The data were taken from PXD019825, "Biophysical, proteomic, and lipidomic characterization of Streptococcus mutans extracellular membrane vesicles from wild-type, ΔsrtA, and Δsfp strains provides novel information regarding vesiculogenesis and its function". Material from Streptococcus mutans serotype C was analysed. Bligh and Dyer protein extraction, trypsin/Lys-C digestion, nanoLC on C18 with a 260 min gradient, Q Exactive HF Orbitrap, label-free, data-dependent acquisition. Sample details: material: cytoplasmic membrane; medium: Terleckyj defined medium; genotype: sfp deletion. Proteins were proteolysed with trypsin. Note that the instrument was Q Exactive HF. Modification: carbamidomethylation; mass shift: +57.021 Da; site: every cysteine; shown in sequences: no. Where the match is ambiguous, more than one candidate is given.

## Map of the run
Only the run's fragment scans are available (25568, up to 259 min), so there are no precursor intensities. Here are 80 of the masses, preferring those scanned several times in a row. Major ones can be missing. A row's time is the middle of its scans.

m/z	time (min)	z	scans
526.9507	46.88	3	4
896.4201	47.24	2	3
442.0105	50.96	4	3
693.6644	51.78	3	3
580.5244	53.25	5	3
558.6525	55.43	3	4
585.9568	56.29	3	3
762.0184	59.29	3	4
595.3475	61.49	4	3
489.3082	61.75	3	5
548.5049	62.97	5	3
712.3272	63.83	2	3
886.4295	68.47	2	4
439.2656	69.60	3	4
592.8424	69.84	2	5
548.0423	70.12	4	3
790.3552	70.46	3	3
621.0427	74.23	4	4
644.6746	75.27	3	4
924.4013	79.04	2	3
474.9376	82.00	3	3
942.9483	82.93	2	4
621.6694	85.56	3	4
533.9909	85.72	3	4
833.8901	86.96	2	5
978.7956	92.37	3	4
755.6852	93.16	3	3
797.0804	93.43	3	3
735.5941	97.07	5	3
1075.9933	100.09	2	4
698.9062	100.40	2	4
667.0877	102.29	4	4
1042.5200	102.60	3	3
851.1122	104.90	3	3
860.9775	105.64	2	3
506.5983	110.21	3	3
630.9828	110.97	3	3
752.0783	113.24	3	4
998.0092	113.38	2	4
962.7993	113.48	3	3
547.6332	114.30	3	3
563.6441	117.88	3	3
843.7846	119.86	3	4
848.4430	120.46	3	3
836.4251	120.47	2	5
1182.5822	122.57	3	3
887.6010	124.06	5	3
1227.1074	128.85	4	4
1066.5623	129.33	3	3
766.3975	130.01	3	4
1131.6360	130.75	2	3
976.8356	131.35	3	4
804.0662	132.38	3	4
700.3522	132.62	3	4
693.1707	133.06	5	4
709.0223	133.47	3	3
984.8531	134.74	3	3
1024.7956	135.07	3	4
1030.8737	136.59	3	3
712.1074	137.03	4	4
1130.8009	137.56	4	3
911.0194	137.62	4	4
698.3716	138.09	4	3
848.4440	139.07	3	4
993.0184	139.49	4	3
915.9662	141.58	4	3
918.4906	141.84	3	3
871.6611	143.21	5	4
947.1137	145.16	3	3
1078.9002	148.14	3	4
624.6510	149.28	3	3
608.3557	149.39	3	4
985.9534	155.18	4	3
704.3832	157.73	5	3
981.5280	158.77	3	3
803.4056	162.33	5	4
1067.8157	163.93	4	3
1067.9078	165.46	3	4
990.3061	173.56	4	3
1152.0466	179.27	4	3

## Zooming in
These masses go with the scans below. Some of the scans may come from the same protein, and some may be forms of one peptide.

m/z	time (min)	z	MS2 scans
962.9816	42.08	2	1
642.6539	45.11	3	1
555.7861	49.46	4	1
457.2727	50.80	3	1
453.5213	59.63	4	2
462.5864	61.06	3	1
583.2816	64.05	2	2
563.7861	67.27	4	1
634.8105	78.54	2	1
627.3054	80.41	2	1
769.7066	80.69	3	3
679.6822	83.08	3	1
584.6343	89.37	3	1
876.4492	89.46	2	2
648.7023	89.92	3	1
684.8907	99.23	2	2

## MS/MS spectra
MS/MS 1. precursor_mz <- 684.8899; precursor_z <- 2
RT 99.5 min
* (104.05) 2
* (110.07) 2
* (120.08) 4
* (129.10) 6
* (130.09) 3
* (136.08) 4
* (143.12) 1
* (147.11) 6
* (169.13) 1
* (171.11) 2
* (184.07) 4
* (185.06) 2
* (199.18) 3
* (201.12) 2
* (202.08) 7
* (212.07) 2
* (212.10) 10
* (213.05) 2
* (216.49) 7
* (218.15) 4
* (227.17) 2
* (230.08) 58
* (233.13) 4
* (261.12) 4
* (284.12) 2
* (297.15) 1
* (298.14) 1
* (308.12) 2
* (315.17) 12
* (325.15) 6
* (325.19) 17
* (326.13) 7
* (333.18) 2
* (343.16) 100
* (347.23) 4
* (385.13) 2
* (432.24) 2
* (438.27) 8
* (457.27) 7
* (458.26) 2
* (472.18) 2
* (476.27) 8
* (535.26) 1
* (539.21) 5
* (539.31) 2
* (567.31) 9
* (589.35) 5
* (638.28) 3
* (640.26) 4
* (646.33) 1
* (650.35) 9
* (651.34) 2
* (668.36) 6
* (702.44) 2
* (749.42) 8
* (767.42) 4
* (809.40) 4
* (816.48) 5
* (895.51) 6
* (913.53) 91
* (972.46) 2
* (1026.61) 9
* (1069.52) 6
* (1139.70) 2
Top hit: NDLIPNLLETVK - high, 99%
Peak labels:
m/z 147.11: y1
m/z 347.23: y3
m/z 476.27: y4
m/z 589.35: y5
m/z 702.44: y6
m/z 816.48: y7
m/z 913.53: y8
m/z 457.27: y8^2
m/z 1026.61: y9
m/z 1139.70: y10
m/z 230.08: b2
m/z 343.16: b3
m/z 129.10: y1-H2O
m/z 130.09: y1-NH3
m/z 458.26: y4-H2O
m/z 895.51: y8-H2O
m/z 212.07: b2-H2O
m/z 213.05: b2-NH3
m/z 325.15: b3-H2O
m/z 326.13: b3-NH3
m/z 202.08: a2
m/z 315.17: a3
m/z 199.18: internal LI-CO
m/z 201.12: internal TV
m/z 212.10: internal PN
m/z 227.17: internal LI
m/z 325.19: internal IPN
m/z 438.27: internal LIPN
m/z 567.31: internal PNLLE
m/z 668.36: internal PNLLET
Probable co-eluting peptide: NNNEVSVILPYYDVVDAK/3 at m/z 684.68, with y2 218.15, y3 333.18, y4 432.24, b4 472.18, y6 646.33, y7 809.40, y9 1069.52

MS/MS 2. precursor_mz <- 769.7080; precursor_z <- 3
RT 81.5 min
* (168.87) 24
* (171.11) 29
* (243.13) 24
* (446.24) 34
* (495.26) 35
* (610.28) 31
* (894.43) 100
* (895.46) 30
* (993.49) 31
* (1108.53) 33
Top hit: AVDNDIKNWQEVGNLDFGGSK as its M+1 isotope - fairly high, 90%
Peak labels:
m/z 495.26: y5
m/z 610.28: y6
m/z 894.43: y9
m/z 993.49: y10
m/z 171.11: b2

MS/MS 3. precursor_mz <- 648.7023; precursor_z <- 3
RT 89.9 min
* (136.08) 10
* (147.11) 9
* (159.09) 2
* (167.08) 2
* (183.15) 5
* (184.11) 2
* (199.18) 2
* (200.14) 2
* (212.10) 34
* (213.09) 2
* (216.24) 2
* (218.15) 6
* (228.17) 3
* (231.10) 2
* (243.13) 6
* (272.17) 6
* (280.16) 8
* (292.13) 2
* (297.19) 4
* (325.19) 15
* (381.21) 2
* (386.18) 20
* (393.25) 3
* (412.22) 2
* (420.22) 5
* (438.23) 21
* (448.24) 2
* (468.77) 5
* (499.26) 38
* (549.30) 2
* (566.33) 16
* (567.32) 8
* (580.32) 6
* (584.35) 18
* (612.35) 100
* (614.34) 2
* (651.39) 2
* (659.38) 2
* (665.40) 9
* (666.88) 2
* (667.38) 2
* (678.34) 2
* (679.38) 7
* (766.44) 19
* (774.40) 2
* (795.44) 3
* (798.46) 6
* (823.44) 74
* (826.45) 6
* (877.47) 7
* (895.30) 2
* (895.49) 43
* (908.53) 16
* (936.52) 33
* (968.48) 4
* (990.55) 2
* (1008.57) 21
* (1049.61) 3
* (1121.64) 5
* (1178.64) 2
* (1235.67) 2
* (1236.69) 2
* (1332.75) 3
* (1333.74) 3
Top hit: RNDLIPNLLETVKGYAK - high, 99%
Peak labels:
m/z 147.11: y1
m/z 218.15: y2
m/z 381.21: y3
m/z 438.23: y4
m/z 566.33: y5
m/z 665.40: y6
m/z 766.44: y7
m/z 895.49: y8
m/z 448.24: y8^2
m/z 1008.57: y9
m/z 1121.64: y10
m/z 1332.75: y12
m/z 666.88: y12^2
m/z 386.18: b3
m/z 499.26: b4
m/z 612.35: b5
m/z 823.44: b7
m/z 412.22: b7^2
m/z 936.52: b8
m/z 468.77: b8^2
m/z 1049.61: b9
m/z 1178.64: b10
m/z 200.14: y2-H2O
m/z 420.22: y4-H2O
m/z 549.30: y5-NH3
m/z 877.47: y8-H2O
m/z 584.35: a5
m/z 908.53: a8
m/z 184.11: internal PN-CO
m/z 212.10: internal PN
m/z 213.09: internal ET-H2O
m/z 228.17: internal VK
m/z 231.10: internal ET
m/z 243.13: internal LE
m/z 292.13: internal GYA
m/z 325.19: internal IPN
m/z 136.08: immonium Y
m/z 1333.74: y12 isotope

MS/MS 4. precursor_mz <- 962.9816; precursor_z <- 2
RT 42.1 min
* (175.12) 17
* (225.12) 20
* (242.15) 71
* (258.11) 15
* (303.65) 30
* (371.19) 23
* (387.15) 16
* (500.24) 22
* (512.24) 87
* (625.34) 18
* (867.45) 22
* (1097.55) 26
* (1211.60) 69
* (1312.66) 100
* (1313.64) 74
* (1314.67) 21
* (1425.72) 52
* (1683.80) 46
Top hit: LQEELTNTENKISYSR - high, 99%
Peak labels:
m/z 175.12: y1
m/z 512.24: y4
m/z 625.34: y5
m/z 1097.55: y9
m/z 1211.60: y10
m/z 1312.66: y11
m/z 1425.72: y12
m/z 1683.80: y14
m/z 242.15: b2
m/z 371.19: b3
m/z 500.24: b4
m/z 225.12: b2-NH3
m/z 258.11: internal QE
m/z 387.15: internal QEE

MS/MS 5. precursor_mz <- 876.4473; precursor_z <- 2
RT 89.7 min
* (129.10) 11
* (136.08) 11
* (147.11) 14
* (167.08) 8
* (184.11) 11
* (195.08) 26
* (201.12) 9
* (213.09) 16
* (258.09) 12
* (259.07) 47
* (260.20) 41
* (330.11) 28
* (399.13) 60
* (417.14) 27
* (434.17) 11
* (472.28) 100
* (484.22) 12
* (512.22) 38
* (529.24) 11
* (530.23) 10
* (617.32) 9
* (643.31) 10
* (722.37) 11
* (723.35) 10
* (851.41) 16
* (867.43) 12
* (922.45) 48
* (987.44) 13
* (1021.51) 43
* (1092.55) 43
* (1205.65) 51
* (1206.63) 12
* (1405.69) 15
Top hit: QM(ox)ASILAVAESYPDLK - high, 99%
Peak labels:
m/z 147.11: y1
m/z 260.20: y2
m/z 472.28: y4
m/z 722.37: y6
m/z 851.41: y7
m/z 922.45: y8
m/z 1021.51: y9
m/z 1092.55: y10
m/z 1205.65: y11
m/z 434.17: b4
m/z 129.10: y1-H2O
m/z 617.32: y5-H2O
m/z 258.09: b2-H2O
m/z 259.07: b2-NH3
m/z 330.11: b3-NH3
m/z 417.14: b4-NH3
m/z 529.24: b5-H2O
m/z 530.23: b5-NH3
m/z 643.31: b6-NH3
m/z 867.43: precursor-H2O^2
m/z 201.12: internal SI
m/z 213.09: internal PD
m/z 136.08: immonium Y

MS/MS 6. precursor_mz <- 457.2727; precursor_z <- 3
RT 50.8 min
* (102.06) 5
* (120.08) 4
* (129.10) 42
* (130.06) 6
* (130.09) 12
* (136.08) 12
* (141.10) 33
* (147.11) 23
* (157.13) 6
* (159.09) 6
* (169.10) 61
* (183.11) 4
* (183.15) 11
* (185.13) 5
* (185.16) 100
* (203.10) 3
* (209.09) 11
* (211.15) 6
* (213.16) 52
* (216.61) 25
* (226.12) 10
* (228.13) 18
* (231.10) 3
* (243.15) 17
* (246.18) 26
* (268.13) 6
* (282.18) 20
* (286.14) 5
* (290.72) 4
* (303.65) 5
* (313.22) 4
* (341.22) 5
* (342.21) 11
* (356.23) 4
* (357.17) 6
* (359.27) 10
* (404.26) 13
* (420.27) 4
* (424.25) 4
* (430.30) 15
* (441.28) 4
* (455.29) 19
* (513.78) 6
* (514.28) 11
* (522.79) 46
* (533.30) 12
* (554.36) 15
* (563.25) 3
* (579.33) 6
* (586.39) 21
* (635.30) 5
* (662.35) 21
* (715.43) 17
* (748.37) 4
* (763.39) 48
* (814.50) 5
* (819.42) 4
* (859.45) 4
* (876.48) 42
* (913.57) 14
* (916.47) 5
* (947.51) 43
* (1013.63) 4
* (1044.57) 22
Top hit: LVIPALTEETRK - high, 99%
Peak labels:
m/z 147.11: y1
m/z 404.26: y3
m/z 533.30: y4
m/z 662.35: y5
m/z 763.39: y6
m/z 876.48: y7
m/z 947.51: y8
m/z 1044.57: y9
m/z 522.79: y9^2
m/z 579.33: y10^2
m/z 213.16: b2
m/z 129.10: y1-H2O
m/z 130.09: y1-NH3
m/z 859.45: y7-NH3
m/z 513.78: y9-H2O^2
m/z 185.16: a2
m/z 141.10: internal PA-CO
m/z 157.13: internal AL-CO
m/z 169.10: internal PA
m/z 183.15: internal IP-CO
m/z 185.13: internal AL
m/z 203.10: internal TE-CO
m/z 211.15: internal IP
m/z 231.10: internal TE
m/z 282.18: internal IPA
m/z 102.06: immonium E
Probable co-eluting peptide: INKVVVEGVAIVK/3 at m/z 456.63, with b2 228.13, y2 246.18, b3 356.23, y3 359.27, y4 430.30, b4 455.29, b5 554.36, y6 586.39, y7 715.43, y8 814.50

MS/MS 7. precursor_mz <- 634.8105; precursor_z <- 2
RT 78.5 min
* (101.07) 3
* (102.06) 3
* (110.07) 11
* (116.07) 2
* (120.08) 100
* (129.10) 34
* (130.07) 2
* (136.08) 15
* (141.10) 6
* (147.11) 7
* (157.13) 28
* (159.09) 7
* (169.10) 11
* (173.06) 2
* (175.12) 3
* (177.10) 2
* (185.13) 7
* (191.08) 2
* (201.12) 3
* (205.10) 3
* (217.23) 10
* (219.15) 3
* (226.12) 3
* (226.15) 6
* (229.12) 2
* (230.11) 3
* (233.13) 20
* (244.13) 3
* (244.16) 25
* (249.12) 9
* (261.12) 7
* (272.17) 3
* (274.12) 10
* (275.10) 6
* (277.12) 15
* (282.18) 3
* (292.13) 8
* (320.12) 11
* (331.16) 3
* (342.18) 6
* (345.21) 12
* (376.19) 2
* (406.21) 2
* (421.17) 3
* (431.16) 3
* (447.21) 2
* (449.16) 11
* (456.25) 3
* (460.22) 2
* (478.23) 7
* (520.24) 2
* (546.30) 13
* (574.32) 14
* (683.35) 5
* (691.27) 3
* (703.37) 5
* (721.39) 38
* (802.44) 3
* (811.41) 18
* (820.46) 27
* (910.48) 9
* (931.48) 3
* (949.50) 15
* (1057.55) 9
Top hit: N(deam)GFEVFTQTPK - high, 98%
Peak labels:
m/z 147.11: y1
m/z 244.16: y2
m/z 345.21: y3
m/z 574.32: y5
m/z 721.39: y6
m/z 820.46: y7
m/z 949.50: y8
m/z 173.06: b2
m/z 320.12: b3
m/z 449.16: b4
m/z 129.10: y1-H2O
m/z 226.15: y2-H2O
m/z 456.25: y4-NH3
m/z 802.44: y7-H2O
m/z 931.48: y8-H2O
m/z 431.16: b4-H2O
m/z 292.13: a3
m/z 421.17: a4
m/z 177.10: internal GF-CO
m/z 201.12: internal EV-CO
m/z 205.10: internal GF
m/z 229.12: internal EV
m/z 230.11: internal TQ
m/z 249.12: internal FT
m/z 277.12: internal FE
m/z 331.16: internal TQT
m/z 376.19: internal FEV
m/z 478.23: internal FTQT
m/z 101.07: immonium Q
m/z 102.06: immonium E
m/z 120.08: immonium F

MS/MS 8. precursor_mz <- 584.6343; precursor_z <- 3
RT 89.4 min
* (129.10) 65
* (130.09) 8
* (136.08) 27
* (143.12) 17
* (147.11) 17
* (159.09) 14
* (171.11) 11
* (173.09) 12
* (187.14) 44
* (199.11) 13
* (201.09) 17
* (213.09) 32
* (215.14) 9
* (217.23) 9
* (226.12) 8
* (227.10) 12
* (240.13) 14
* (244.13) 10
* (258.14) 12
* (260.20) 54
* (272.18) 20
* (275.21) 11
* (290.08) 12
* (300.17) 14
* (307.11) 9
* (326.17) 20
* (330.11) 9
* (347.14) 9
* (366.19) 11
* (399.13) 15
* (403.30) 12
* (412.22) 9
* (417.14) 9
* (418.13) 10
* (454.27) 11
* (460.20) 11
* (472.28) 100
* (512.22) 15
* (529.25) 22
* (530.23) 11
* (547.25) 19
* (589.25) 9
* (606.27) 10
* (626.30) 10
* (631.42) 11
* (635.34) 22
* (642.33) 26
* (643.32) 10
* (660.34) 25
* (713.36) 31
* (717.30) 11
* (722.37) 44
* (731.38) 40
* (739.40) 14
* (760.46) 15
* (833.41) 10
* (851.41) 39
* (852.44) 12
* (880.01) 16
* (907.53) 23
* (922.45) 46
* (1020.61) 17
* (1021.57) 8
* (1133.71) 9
The same neutral mass as scan 5, at another charge and at about the same time. Shared peaks include scan 5's y1, y2, y4, y6, y7 and y8.
Top hit: QM(ox)ASILAVAESYPDLK - high, 99%
Peak labels:
m/z 147.11: y1
m/z 260.20: y2
m/z 472.28: y4
m/z 635.34: y5
m/z 722.37: y6
m/z 851.41: y7
m/z 922.45: y8
m/z 347.14: b3
m/z 547.25: b5
m/z 660.34: b6
m/z 731.38: b7
m/z 129.10: y1-H2O
m/z 130.09: y1-NH3
m/z 454.27: y4-H2O
m/z 833.41: y7-H2O
m/z 330.11: b3-NH3
m/z 417.14: b4-NH3
m/z 529.25: b5-H2O
m/z 530.23: b5-NH3
m/z 642.33: b6-H2O
m/z 643.32: b6-NH3
m/z 713.36: b7-H2O
m/z 143.12: internal AV-CO
m/z 171.11: internal AV
m/z 173.09: internal AE-CO
m/z 201.09: internal AE
m/z 213.09: internal PD
m/z 326.17: internal PDL
m/z 136.08: immonium Y

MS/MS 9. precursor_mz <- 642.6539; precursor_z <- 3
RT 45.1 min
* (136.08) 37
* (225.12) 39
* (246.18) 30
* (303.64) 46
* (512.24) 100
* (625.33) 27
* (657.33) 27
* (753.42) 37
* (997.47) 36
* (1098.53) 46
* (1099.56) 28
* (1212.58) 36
Against scan 4, the neutral mass is about 0.99 Da heavier. Shared peaks include scan 4's y4 and y5. Moved by the same mass: that scan's y9 to 1098.53, y10 to 1212.58.
Top hit: LQEELTNTEN(deam)KISYSR - medium, 80% or LQEELTN(deam)TENKISYSR - very low, 10% or anything else - very low, 10%
The peaks do not settle the modification site.
Peak labels (best match):
m/z 512.24: y4
m/z 625.33: y5
m/z 753.42: y6
m/z 997.47: y8
m/z 1098.53: y9
m/z 1212.58: y10
m/z 657.33: y11^2
m/z 225.12: b2-NH3
m/z 136.08: immonium Y

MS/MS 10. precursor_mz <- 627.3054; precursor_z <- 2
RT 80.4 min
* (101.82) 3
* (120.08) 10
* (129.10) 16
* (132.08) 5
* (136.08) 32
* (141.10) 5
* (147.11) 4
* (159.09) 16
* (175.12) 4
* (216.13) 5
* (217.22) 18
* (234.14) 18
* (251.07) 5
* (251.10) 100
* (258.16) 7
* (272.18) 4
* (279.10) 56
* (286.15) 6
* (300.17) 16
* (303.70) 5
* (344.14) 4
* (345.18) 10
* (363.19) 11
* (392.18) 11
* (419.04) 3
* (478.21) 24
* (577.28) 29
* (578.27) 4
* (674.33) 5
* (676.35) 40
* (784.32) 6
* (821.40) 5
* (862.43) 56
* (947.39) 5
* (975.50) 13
Top hit: DYIWVVDESK - high, 99%
Peak labels:
m/z 147.11: y1
m/z 234.14: y2
m/z 363.19: y3
m/z 478.21: y4
m/z 577.28: y5
m/z 676.35: y6
m/z 862.43: y7
m/z 975.50: y8
m/z 279.10: b2
m/z 392.18: b3
m/z 129.10: y1-H2O
m/z 216.13: y2-H2O
m/z 345.18: y3-H2O
m/z 251.10: a2
m/z 258.16: internal WV-CO
m/z 272.18: internal IW-CO
m/z 286.15: internal WV
m/z 300.17: internal IW
m/z 344.14: internal VDE
m/z 136.08: immonium Y
m/z 159.09: immonium W

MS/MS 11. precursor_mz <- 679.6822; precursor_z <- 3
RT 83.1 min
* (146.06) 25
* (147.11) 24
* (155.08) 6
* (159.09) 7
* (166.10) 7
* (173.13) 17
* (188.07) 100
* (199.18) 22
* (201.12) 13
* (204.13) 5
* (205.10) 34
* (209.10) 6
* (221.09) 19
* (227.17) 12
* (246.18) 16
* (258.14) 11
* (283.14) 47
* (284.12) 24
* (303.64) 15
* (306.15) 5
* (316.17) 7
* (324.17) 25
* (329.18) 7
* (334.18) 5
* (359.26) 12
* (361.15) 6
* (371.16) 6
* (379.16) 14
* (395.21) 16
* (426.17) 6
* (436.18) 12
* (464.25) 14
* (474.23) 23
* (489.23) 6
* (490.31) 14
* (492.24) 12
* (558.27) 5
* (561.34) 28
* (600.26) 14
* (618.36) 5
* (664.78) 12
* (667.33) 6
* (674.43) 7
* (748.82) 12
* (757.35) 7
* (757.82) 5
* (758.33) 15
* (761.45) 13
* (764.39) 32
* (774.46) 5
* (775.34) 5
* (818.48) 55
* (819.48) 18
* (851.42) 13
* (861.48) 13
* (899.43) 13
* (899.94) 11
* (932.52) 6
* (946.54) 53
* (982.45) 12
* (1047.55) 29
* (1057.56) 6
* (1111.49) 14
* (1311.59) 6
Top hit: YGIGTPGESTQGAGSIAMLVK - high, 99%
Peak labels:
m/z 147.11: y1
m/z 246.18: y2
m/z 359.26: y3
m/z 490.31: y4
m/z 561.34: y5
m/z 674.43: y6
m/z 818.48: y8
m/z 946.54: y10
m/z 221.09: b2
m/z 334.18: b3
m/z 492.24: b5
m/z 764.39: y16-H2O^2
m/z 316.17: b3-H2O
m/z 474.23: b5-H2O
m/z 757.35: b8-H2O
m/z 464.25: a5
m/z 258.14: internal GSI
m/z 329.18: internal GIGT
m/z 371.16: internal PGES

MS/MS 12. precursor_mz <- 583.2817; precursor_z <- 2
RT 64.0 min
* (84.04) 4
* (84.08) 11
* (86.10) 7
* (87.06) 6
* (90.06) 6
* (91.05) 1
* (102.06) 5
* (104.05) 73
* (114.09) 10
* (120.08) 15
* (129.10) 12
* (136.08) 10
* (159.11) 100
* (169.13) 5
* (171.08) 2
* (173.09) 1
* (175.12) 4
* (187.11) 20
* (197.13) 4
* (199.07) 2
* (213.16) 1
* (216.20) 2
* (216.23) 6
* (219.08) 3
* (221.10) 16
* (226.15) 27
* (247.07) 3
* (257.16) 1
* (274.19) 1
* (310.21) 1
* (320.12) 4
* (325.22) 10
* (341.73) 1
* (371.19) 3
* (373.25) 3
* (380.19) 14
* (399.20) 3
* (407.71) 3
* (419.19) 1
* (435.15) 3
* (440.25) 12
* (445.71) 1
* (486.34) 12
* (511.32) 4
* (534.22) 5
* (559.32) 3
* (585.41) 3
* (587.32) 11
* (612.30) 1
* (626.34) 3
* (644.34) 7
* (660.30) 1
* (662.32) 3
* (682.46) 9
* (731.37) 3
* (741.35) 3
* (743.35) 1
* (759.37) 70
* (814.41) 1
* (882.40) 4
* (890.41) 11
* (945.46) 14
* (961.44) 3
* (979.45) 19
Top hit: SVPKVDFGDMA - high, 99%
Peak labels:
m/z 90.06: y1
m/z 221.10: y2
m/z 882.40: y8
m/z 979.45: y9
m/z 187.11: b2
m/z 511.32: b5
m/z 626.34: b6
m/z 945.46: b9
m/z 961.44: y9-H2O
m/z 159.11: a2
m/z 169.13: internal VP-CO
m/z 197.13: internal VP
m/z 219.08: internal DM-CO
m/z 226.15: internal PK
m/z 247.07: internal DM
m/z 320.12: internal DFG
m/z 325.22: internal VPK
m/z 419.19: internal VDFG
m/z 435.15: internal DFGD
m/z 440.25: internal PKVD
m/z 587.32: internal PKVDF
m/z 644.34: internal PKVDFG
m/z 84.08: immonium K-NH3
m/z 104.05: immonium M
m/z 120.08: immonium F
Probable co-eluting peptide: KKEIAFSNSYYTSEPVLVVR/4 at m/z 583.32, with y1 175.12, y2 274.19, y3 373.25, y4 486.34, y5 585.41, y6 682.46

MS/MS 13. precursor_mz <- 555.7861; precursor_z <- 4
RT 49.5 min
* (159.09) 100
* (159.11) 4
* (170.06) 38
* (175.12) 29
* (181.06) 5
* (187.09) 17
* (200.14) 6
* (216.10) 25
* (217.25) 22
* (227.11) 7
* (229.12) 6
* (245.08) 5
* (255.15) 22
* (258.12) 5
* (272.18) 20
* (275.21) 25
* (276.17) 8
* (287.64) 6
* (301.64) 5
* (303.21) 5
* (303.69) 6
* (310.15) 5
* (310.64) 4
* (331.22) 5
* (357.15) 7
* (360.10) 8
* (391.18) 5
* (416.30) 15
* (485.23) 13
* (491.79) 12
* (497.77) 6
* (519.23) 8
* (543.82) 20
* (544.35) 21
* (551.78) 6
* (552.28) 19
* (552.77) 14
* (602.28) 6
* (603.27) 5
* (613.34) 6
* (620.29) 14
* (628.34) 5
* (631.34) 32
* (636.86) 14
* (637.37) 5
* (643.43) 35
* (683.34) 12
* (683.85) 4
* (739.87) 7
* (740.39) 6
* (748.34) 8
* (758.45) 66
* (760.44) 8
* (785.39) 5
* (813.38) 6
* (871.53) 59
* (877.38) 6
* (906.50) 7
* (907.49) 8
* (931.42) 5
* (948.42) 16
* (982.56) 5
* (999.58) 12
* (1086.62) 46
Top hit: SRM(ox)QTQEAWSQIDVQLKR - high, 99%
Peak labels:
m/z 175.12: y1
m/z 303.21: y2
m/z 416.30: y3
m/z 544.35: y4
m/z 643.43: y5
m/z 758.45: y6
m/z 871.53: y7
m/z 999.58: y8
m/z 1086.62: y9
m/z 543.82: y9^2
m/z 636.86: y10^2
m/z 391.18: b3
m/z 519.23: b4
m/z 620.29: b5
m/z 310.64: b5^2
m/z 748.34: b6
m/z 877.38: b7
m/z 948.42: b8
m/z 200.14: y3-NH3^2
m/z 982.56: y8-NH3
m/z 491.79: y8-NH3^2
m/z 628.34: y10-NH3^2
m/z 227.11: b2-NH3
m/z 187.09: b3-H2O^2
m/z 602.28: b5-H2O
m/z 301.64: b5-H2O^2
m/z 813.38: b7-CH4SO
m/z 216.10: internal SQ
m/z 229.12: internal ID
m/z 258.12: internal AW
m/z 159.09: immonium W

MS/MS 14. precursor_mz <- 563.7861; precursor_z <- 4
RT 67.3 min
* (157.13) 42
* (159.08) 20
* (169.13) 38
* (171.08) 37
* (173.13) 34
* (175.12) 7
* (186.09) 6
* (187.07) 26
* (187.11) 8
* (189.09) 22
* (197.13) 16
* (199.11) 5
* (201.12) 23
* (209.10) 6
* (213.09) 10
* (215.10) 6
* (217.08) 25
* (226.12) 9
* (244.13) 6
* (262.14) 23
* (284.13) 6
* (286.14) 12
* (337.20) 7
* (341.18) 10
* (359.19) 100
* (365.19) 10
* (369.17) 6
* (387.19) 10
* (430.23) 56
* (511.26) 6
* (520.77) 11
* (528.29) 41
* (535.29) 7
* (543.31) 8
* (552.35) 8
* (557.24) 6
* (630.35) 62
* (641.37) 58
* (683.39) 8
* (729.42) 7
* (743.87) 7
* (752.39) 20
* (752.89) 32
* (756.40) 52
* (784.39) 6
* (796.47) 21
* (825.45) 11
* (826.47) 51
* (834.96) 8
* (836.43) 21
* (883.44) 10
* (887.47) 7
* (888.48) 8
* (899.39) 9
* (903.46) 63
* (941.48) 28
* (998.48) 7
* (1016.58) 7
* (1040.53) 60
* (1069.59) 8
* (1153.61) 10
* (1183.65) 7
Top hit: TDAGVHAYGQVIHFDLPQQR - fairly high, 90%
Peak labels:
m/z 175.12: y1
m/z 528.29: y4
m/z 641.37: y5
m/z 756.40: y6
m/z 903.46: y7
m/z 1040.53: y8
m/z 520.77: y8^2
m/z 1153.61: y9
m/z 836.43: y14^2
m/z 217.08: b2
m/z 511.26: y4-NH3
m/z 189.09: a2
m/z 365.19: internal AGVH
Probable co-eluting peptide: ADVTPVKNIMLKDPVSIAPDK/4 at m/z 563.57, with b2 187.07, y2 262.14, b3 286.14, y3 359.19, b4 387.19, y4 430.23, y5 543.31, y6 630.35, y7 729.42, y8 826.47, y10 1069.59

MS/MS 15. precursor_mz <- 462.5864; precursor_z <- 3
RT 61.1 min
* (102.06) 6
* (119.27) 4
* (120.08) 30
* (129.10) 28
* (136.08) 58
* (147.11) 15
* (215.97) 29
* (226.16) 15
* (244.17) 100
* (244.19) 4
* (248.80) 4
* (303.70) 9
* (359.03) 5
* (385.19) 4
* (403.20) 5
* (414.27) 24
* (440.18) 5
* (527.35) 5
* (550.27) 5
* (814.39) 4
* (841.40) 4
Top hit: QKYFEYIGIPK - fairly high, 90%
Peak labels:
m/z 147.11: y1
m/z 244.17: y2
m/z 414.27: y4
m/z 527.35: y5
m/z 129.10: y1-H2O
m/z 226.16: y2-H2O
m/z 120.08: b2-H2O^2
m/z 403.20: b3-NH3
m/z 550.27: b4-NH3
m/z 841.40: b6-H2O
m/z 440.18: internal YFE
m/z 102.06: immonium E
m/z 136.08: immonium Y

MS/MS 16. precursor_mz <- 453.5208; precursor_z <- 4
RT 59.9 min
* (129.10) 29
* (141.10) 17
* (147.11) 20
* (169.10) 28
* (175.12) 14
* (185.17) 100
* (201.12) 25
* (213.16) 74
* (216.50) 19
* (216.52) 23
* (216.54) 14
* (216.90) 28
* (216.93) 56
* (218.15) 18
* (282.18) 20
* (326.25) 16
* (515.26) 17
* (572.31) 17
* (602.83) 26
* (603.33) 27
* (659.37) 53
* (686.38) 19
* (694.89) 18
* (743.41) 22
Relative to scan 6, the neutral mass is about 441.26 Da heavier. The peaks in common include that scan's b2 and y1. Moved by the same mass, divided by the ion's charge: that scan's y9^2 to 743.41 (y13^2 here).
Top hit: LVIPALTEETRKELAK - fairly high, 90%
Peak labels:
m/z 147.11: y1
m/z 218.15: y2
m/z 602.83: y10^2
m/z 659.37: y11^2
m/z 694.89: y12^2
m/z 743.41: y13^2
m/z 213.16: b2
m/z 326.25: b3
m/z 129.10: y1-H2O
m/z 201.12: y2-NH3
m/z 686.38: y12-NH3^2
m/z 185.17: a2
m/z 141.10: internal PA-CO
m/z 169.10: internal PA
m/z 282.18: internal IPA
m/z 603.33: y10^2 isotope

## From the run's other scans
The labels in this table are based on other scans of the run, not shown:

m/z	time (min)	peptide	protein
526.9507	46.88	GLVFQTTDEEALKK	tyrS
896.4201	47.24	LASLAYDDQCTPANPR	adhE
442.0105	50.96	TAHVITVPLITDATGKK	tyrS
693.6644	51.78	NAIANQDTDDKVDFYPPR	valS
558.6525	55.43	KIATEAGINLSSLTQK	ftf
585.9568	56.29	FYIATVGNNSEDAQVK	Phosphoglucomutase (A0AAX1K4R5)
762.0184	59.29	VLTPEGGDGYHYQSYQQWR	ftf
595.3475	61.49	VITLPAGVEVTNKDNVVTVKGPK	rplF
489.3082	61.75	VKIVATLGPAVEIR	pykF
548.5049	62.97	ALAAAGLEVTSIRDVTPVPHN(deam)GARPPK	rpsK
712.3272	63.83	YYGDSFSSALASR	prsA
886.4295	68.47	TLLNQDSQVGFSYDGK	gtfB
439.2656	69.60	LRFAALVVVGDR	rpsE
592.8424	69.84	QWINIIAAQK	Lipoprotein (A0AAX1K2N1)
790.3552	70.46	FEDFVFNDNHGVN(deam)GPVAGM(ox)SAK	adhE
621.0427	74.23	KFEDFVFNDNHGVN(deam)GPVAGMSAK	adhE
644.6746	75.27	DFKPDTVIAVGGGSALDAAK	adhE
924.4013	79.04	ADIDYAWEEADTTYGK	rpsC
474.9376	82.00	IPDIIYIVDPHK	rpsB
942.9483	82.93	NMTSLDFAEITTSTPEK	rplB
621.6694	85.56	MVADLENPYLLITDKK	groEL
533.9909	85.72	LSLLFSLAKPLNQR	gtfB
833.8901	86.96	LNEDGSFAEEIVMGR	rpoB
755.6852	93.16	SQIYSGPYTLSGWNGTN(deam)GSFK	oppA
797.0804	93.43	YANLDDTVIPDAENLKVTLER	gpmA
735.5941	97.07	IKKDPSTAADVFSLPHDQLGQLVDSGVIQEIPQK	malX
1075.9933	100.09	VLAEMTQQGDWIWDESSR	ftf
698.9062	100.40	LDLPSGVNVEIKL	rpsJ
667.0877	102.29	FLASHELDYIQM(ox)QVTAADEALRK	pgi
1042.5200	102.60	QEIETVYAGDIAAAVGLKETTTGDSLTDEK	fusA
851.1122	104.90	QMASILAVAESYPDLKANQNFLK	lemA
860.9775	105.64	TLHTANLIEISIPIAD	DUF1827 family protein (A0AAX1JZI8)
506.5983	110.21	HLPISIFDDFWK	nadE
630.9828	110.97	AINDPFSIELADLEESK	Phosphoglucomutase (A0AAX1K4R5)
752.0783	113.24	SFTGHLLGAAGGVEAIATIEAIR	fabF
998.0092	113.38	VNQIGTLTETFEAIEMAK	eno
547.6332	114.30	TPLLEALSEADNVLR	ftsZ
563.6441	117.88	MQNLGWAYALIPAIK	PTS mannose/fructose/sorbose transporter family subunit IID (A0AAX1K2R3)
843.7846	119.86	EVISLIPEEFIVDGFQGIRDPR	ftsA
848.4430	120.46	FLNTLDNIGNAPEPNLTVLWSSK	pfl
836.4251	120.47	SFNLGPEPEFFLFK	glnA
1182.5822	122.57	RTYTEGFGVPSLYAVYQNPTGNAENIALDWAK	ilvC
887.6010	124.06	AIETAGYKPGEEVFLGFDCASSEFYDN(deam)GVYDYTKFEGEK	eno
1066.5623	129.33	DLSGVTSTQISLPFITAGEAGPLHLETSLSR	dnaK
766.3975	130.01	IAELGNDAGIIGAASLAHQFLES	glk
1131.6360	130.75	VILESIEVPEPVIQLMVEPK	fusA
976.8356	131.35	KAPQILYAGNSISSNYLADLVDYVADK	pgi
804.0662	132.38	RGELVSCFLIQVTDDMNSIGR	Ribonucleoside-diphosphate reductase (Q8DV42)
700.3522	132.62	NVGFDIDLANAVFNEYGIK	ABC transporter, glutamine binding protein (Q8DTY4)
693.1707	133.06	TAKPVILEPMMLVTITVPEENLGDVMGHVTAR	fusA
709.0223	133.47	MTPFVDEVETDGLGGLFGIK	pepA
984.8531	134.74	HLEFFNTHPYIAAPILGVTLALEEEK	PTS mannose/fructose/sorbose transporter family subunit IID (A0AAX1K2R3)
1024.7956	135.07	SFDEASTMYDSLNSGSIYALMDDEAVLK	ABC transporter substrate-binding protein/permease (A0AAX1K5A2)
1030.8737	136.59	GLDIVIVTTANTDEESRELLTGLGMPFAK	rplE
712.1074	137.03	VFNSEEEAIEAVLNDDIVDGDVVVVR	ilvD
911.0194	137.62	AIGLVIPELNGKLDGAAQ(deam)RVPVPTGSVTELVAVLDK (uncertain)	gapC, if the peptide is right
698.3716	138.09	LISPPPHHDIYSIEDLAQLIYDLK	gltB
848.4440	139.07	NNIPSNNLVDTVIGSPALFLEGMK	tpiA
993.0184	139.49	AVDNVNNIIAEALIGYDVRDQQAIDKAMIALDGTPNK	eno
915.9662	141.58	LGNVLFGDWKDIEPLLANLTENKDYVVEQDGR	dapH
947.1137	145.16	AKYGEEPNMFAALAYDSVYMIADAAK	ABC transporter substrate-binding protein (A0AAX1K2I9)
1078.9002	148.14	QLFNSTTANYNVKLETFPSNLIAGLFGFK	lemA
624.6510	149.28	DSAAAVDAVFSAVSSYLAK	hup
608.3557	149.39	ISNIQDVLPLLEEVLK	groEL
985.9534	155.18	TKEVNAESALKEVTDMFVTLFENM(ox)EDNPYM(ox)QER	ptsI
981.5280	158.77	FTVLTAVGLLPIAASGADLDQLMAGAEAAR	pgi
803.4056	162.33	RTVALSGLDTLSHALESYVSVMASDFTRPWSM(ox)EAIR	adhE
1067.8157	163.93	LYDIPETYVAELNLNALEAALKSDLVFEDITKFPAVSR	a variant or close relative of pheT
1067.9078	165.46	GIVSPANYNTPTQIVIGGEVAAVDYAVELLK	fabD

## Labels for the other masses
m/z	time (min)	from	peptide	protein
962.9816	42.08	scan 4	LQEELTNTENKISYSR	lemA
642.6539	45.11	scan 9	LQEELTNTEN(deam)KISYSR (site uncertain)	lemA
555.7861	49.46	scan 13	SRM(ox)QTQEAWSQIDVQLKR	lemA
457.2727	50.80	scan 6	LVIPALTEETRK	frr
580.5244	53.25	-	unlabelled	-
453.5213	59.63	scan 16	LVIPALTEETRKELAK	frr
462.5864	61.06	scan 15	QKYFEYIGIPK	YfhO family protein (A0AAX1K1T0)
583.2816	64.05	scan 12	SVPKVDFGDMA	lemA
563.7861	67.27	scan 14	TDAGVHAYGQVIHFDLPQQR	truA
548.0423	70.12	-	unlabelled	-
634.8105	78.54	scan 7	N(deam)GFEVFTQTPK	pepQ
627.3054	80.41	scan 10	DYIWVVDESK	rpiA
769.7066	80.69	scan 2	AVDNDIKNWQEVGNLDFGGSK as its M+1 isotope	scrB
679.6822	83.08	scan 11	YGIGTPGESTQGAGSIAMLVK	Hydroxymethylglutaryl-CoA synthase (A0AAX1K430)
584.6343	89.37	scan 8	QM(ox)ASILAVAESYPDLK	lemA
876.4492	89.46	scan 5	QM(ox)ASILAVAESYPDLK	lemA
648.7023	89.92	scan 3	RNDLIPNLLETVKGYAK	lemA
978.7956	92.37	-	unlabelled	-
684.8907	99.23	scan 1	NDLIPNLLETVK	lemA
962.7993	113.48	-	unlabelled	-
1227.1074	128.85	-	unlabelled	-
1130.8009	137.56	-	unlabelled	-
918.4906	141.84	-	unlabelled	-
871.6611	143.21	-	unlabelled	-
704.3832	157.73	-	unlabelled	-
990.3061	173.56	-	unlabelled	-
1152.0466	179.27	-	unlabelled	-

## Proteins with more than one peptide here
- Scans 1, 3, 4, 5, 8, 9, 12 and 13: 6 peptides of LemA family protein (lemA, Q93D94). These scans cover residues 27-61, 96-111, 119-134 and 176-186 of its 186 residues.
- Scans 6 and 16: 2 peptides of Ribosome-recycling factor (frr, Q8DSY2). These scans cover residues 100-115 of its 185 residues.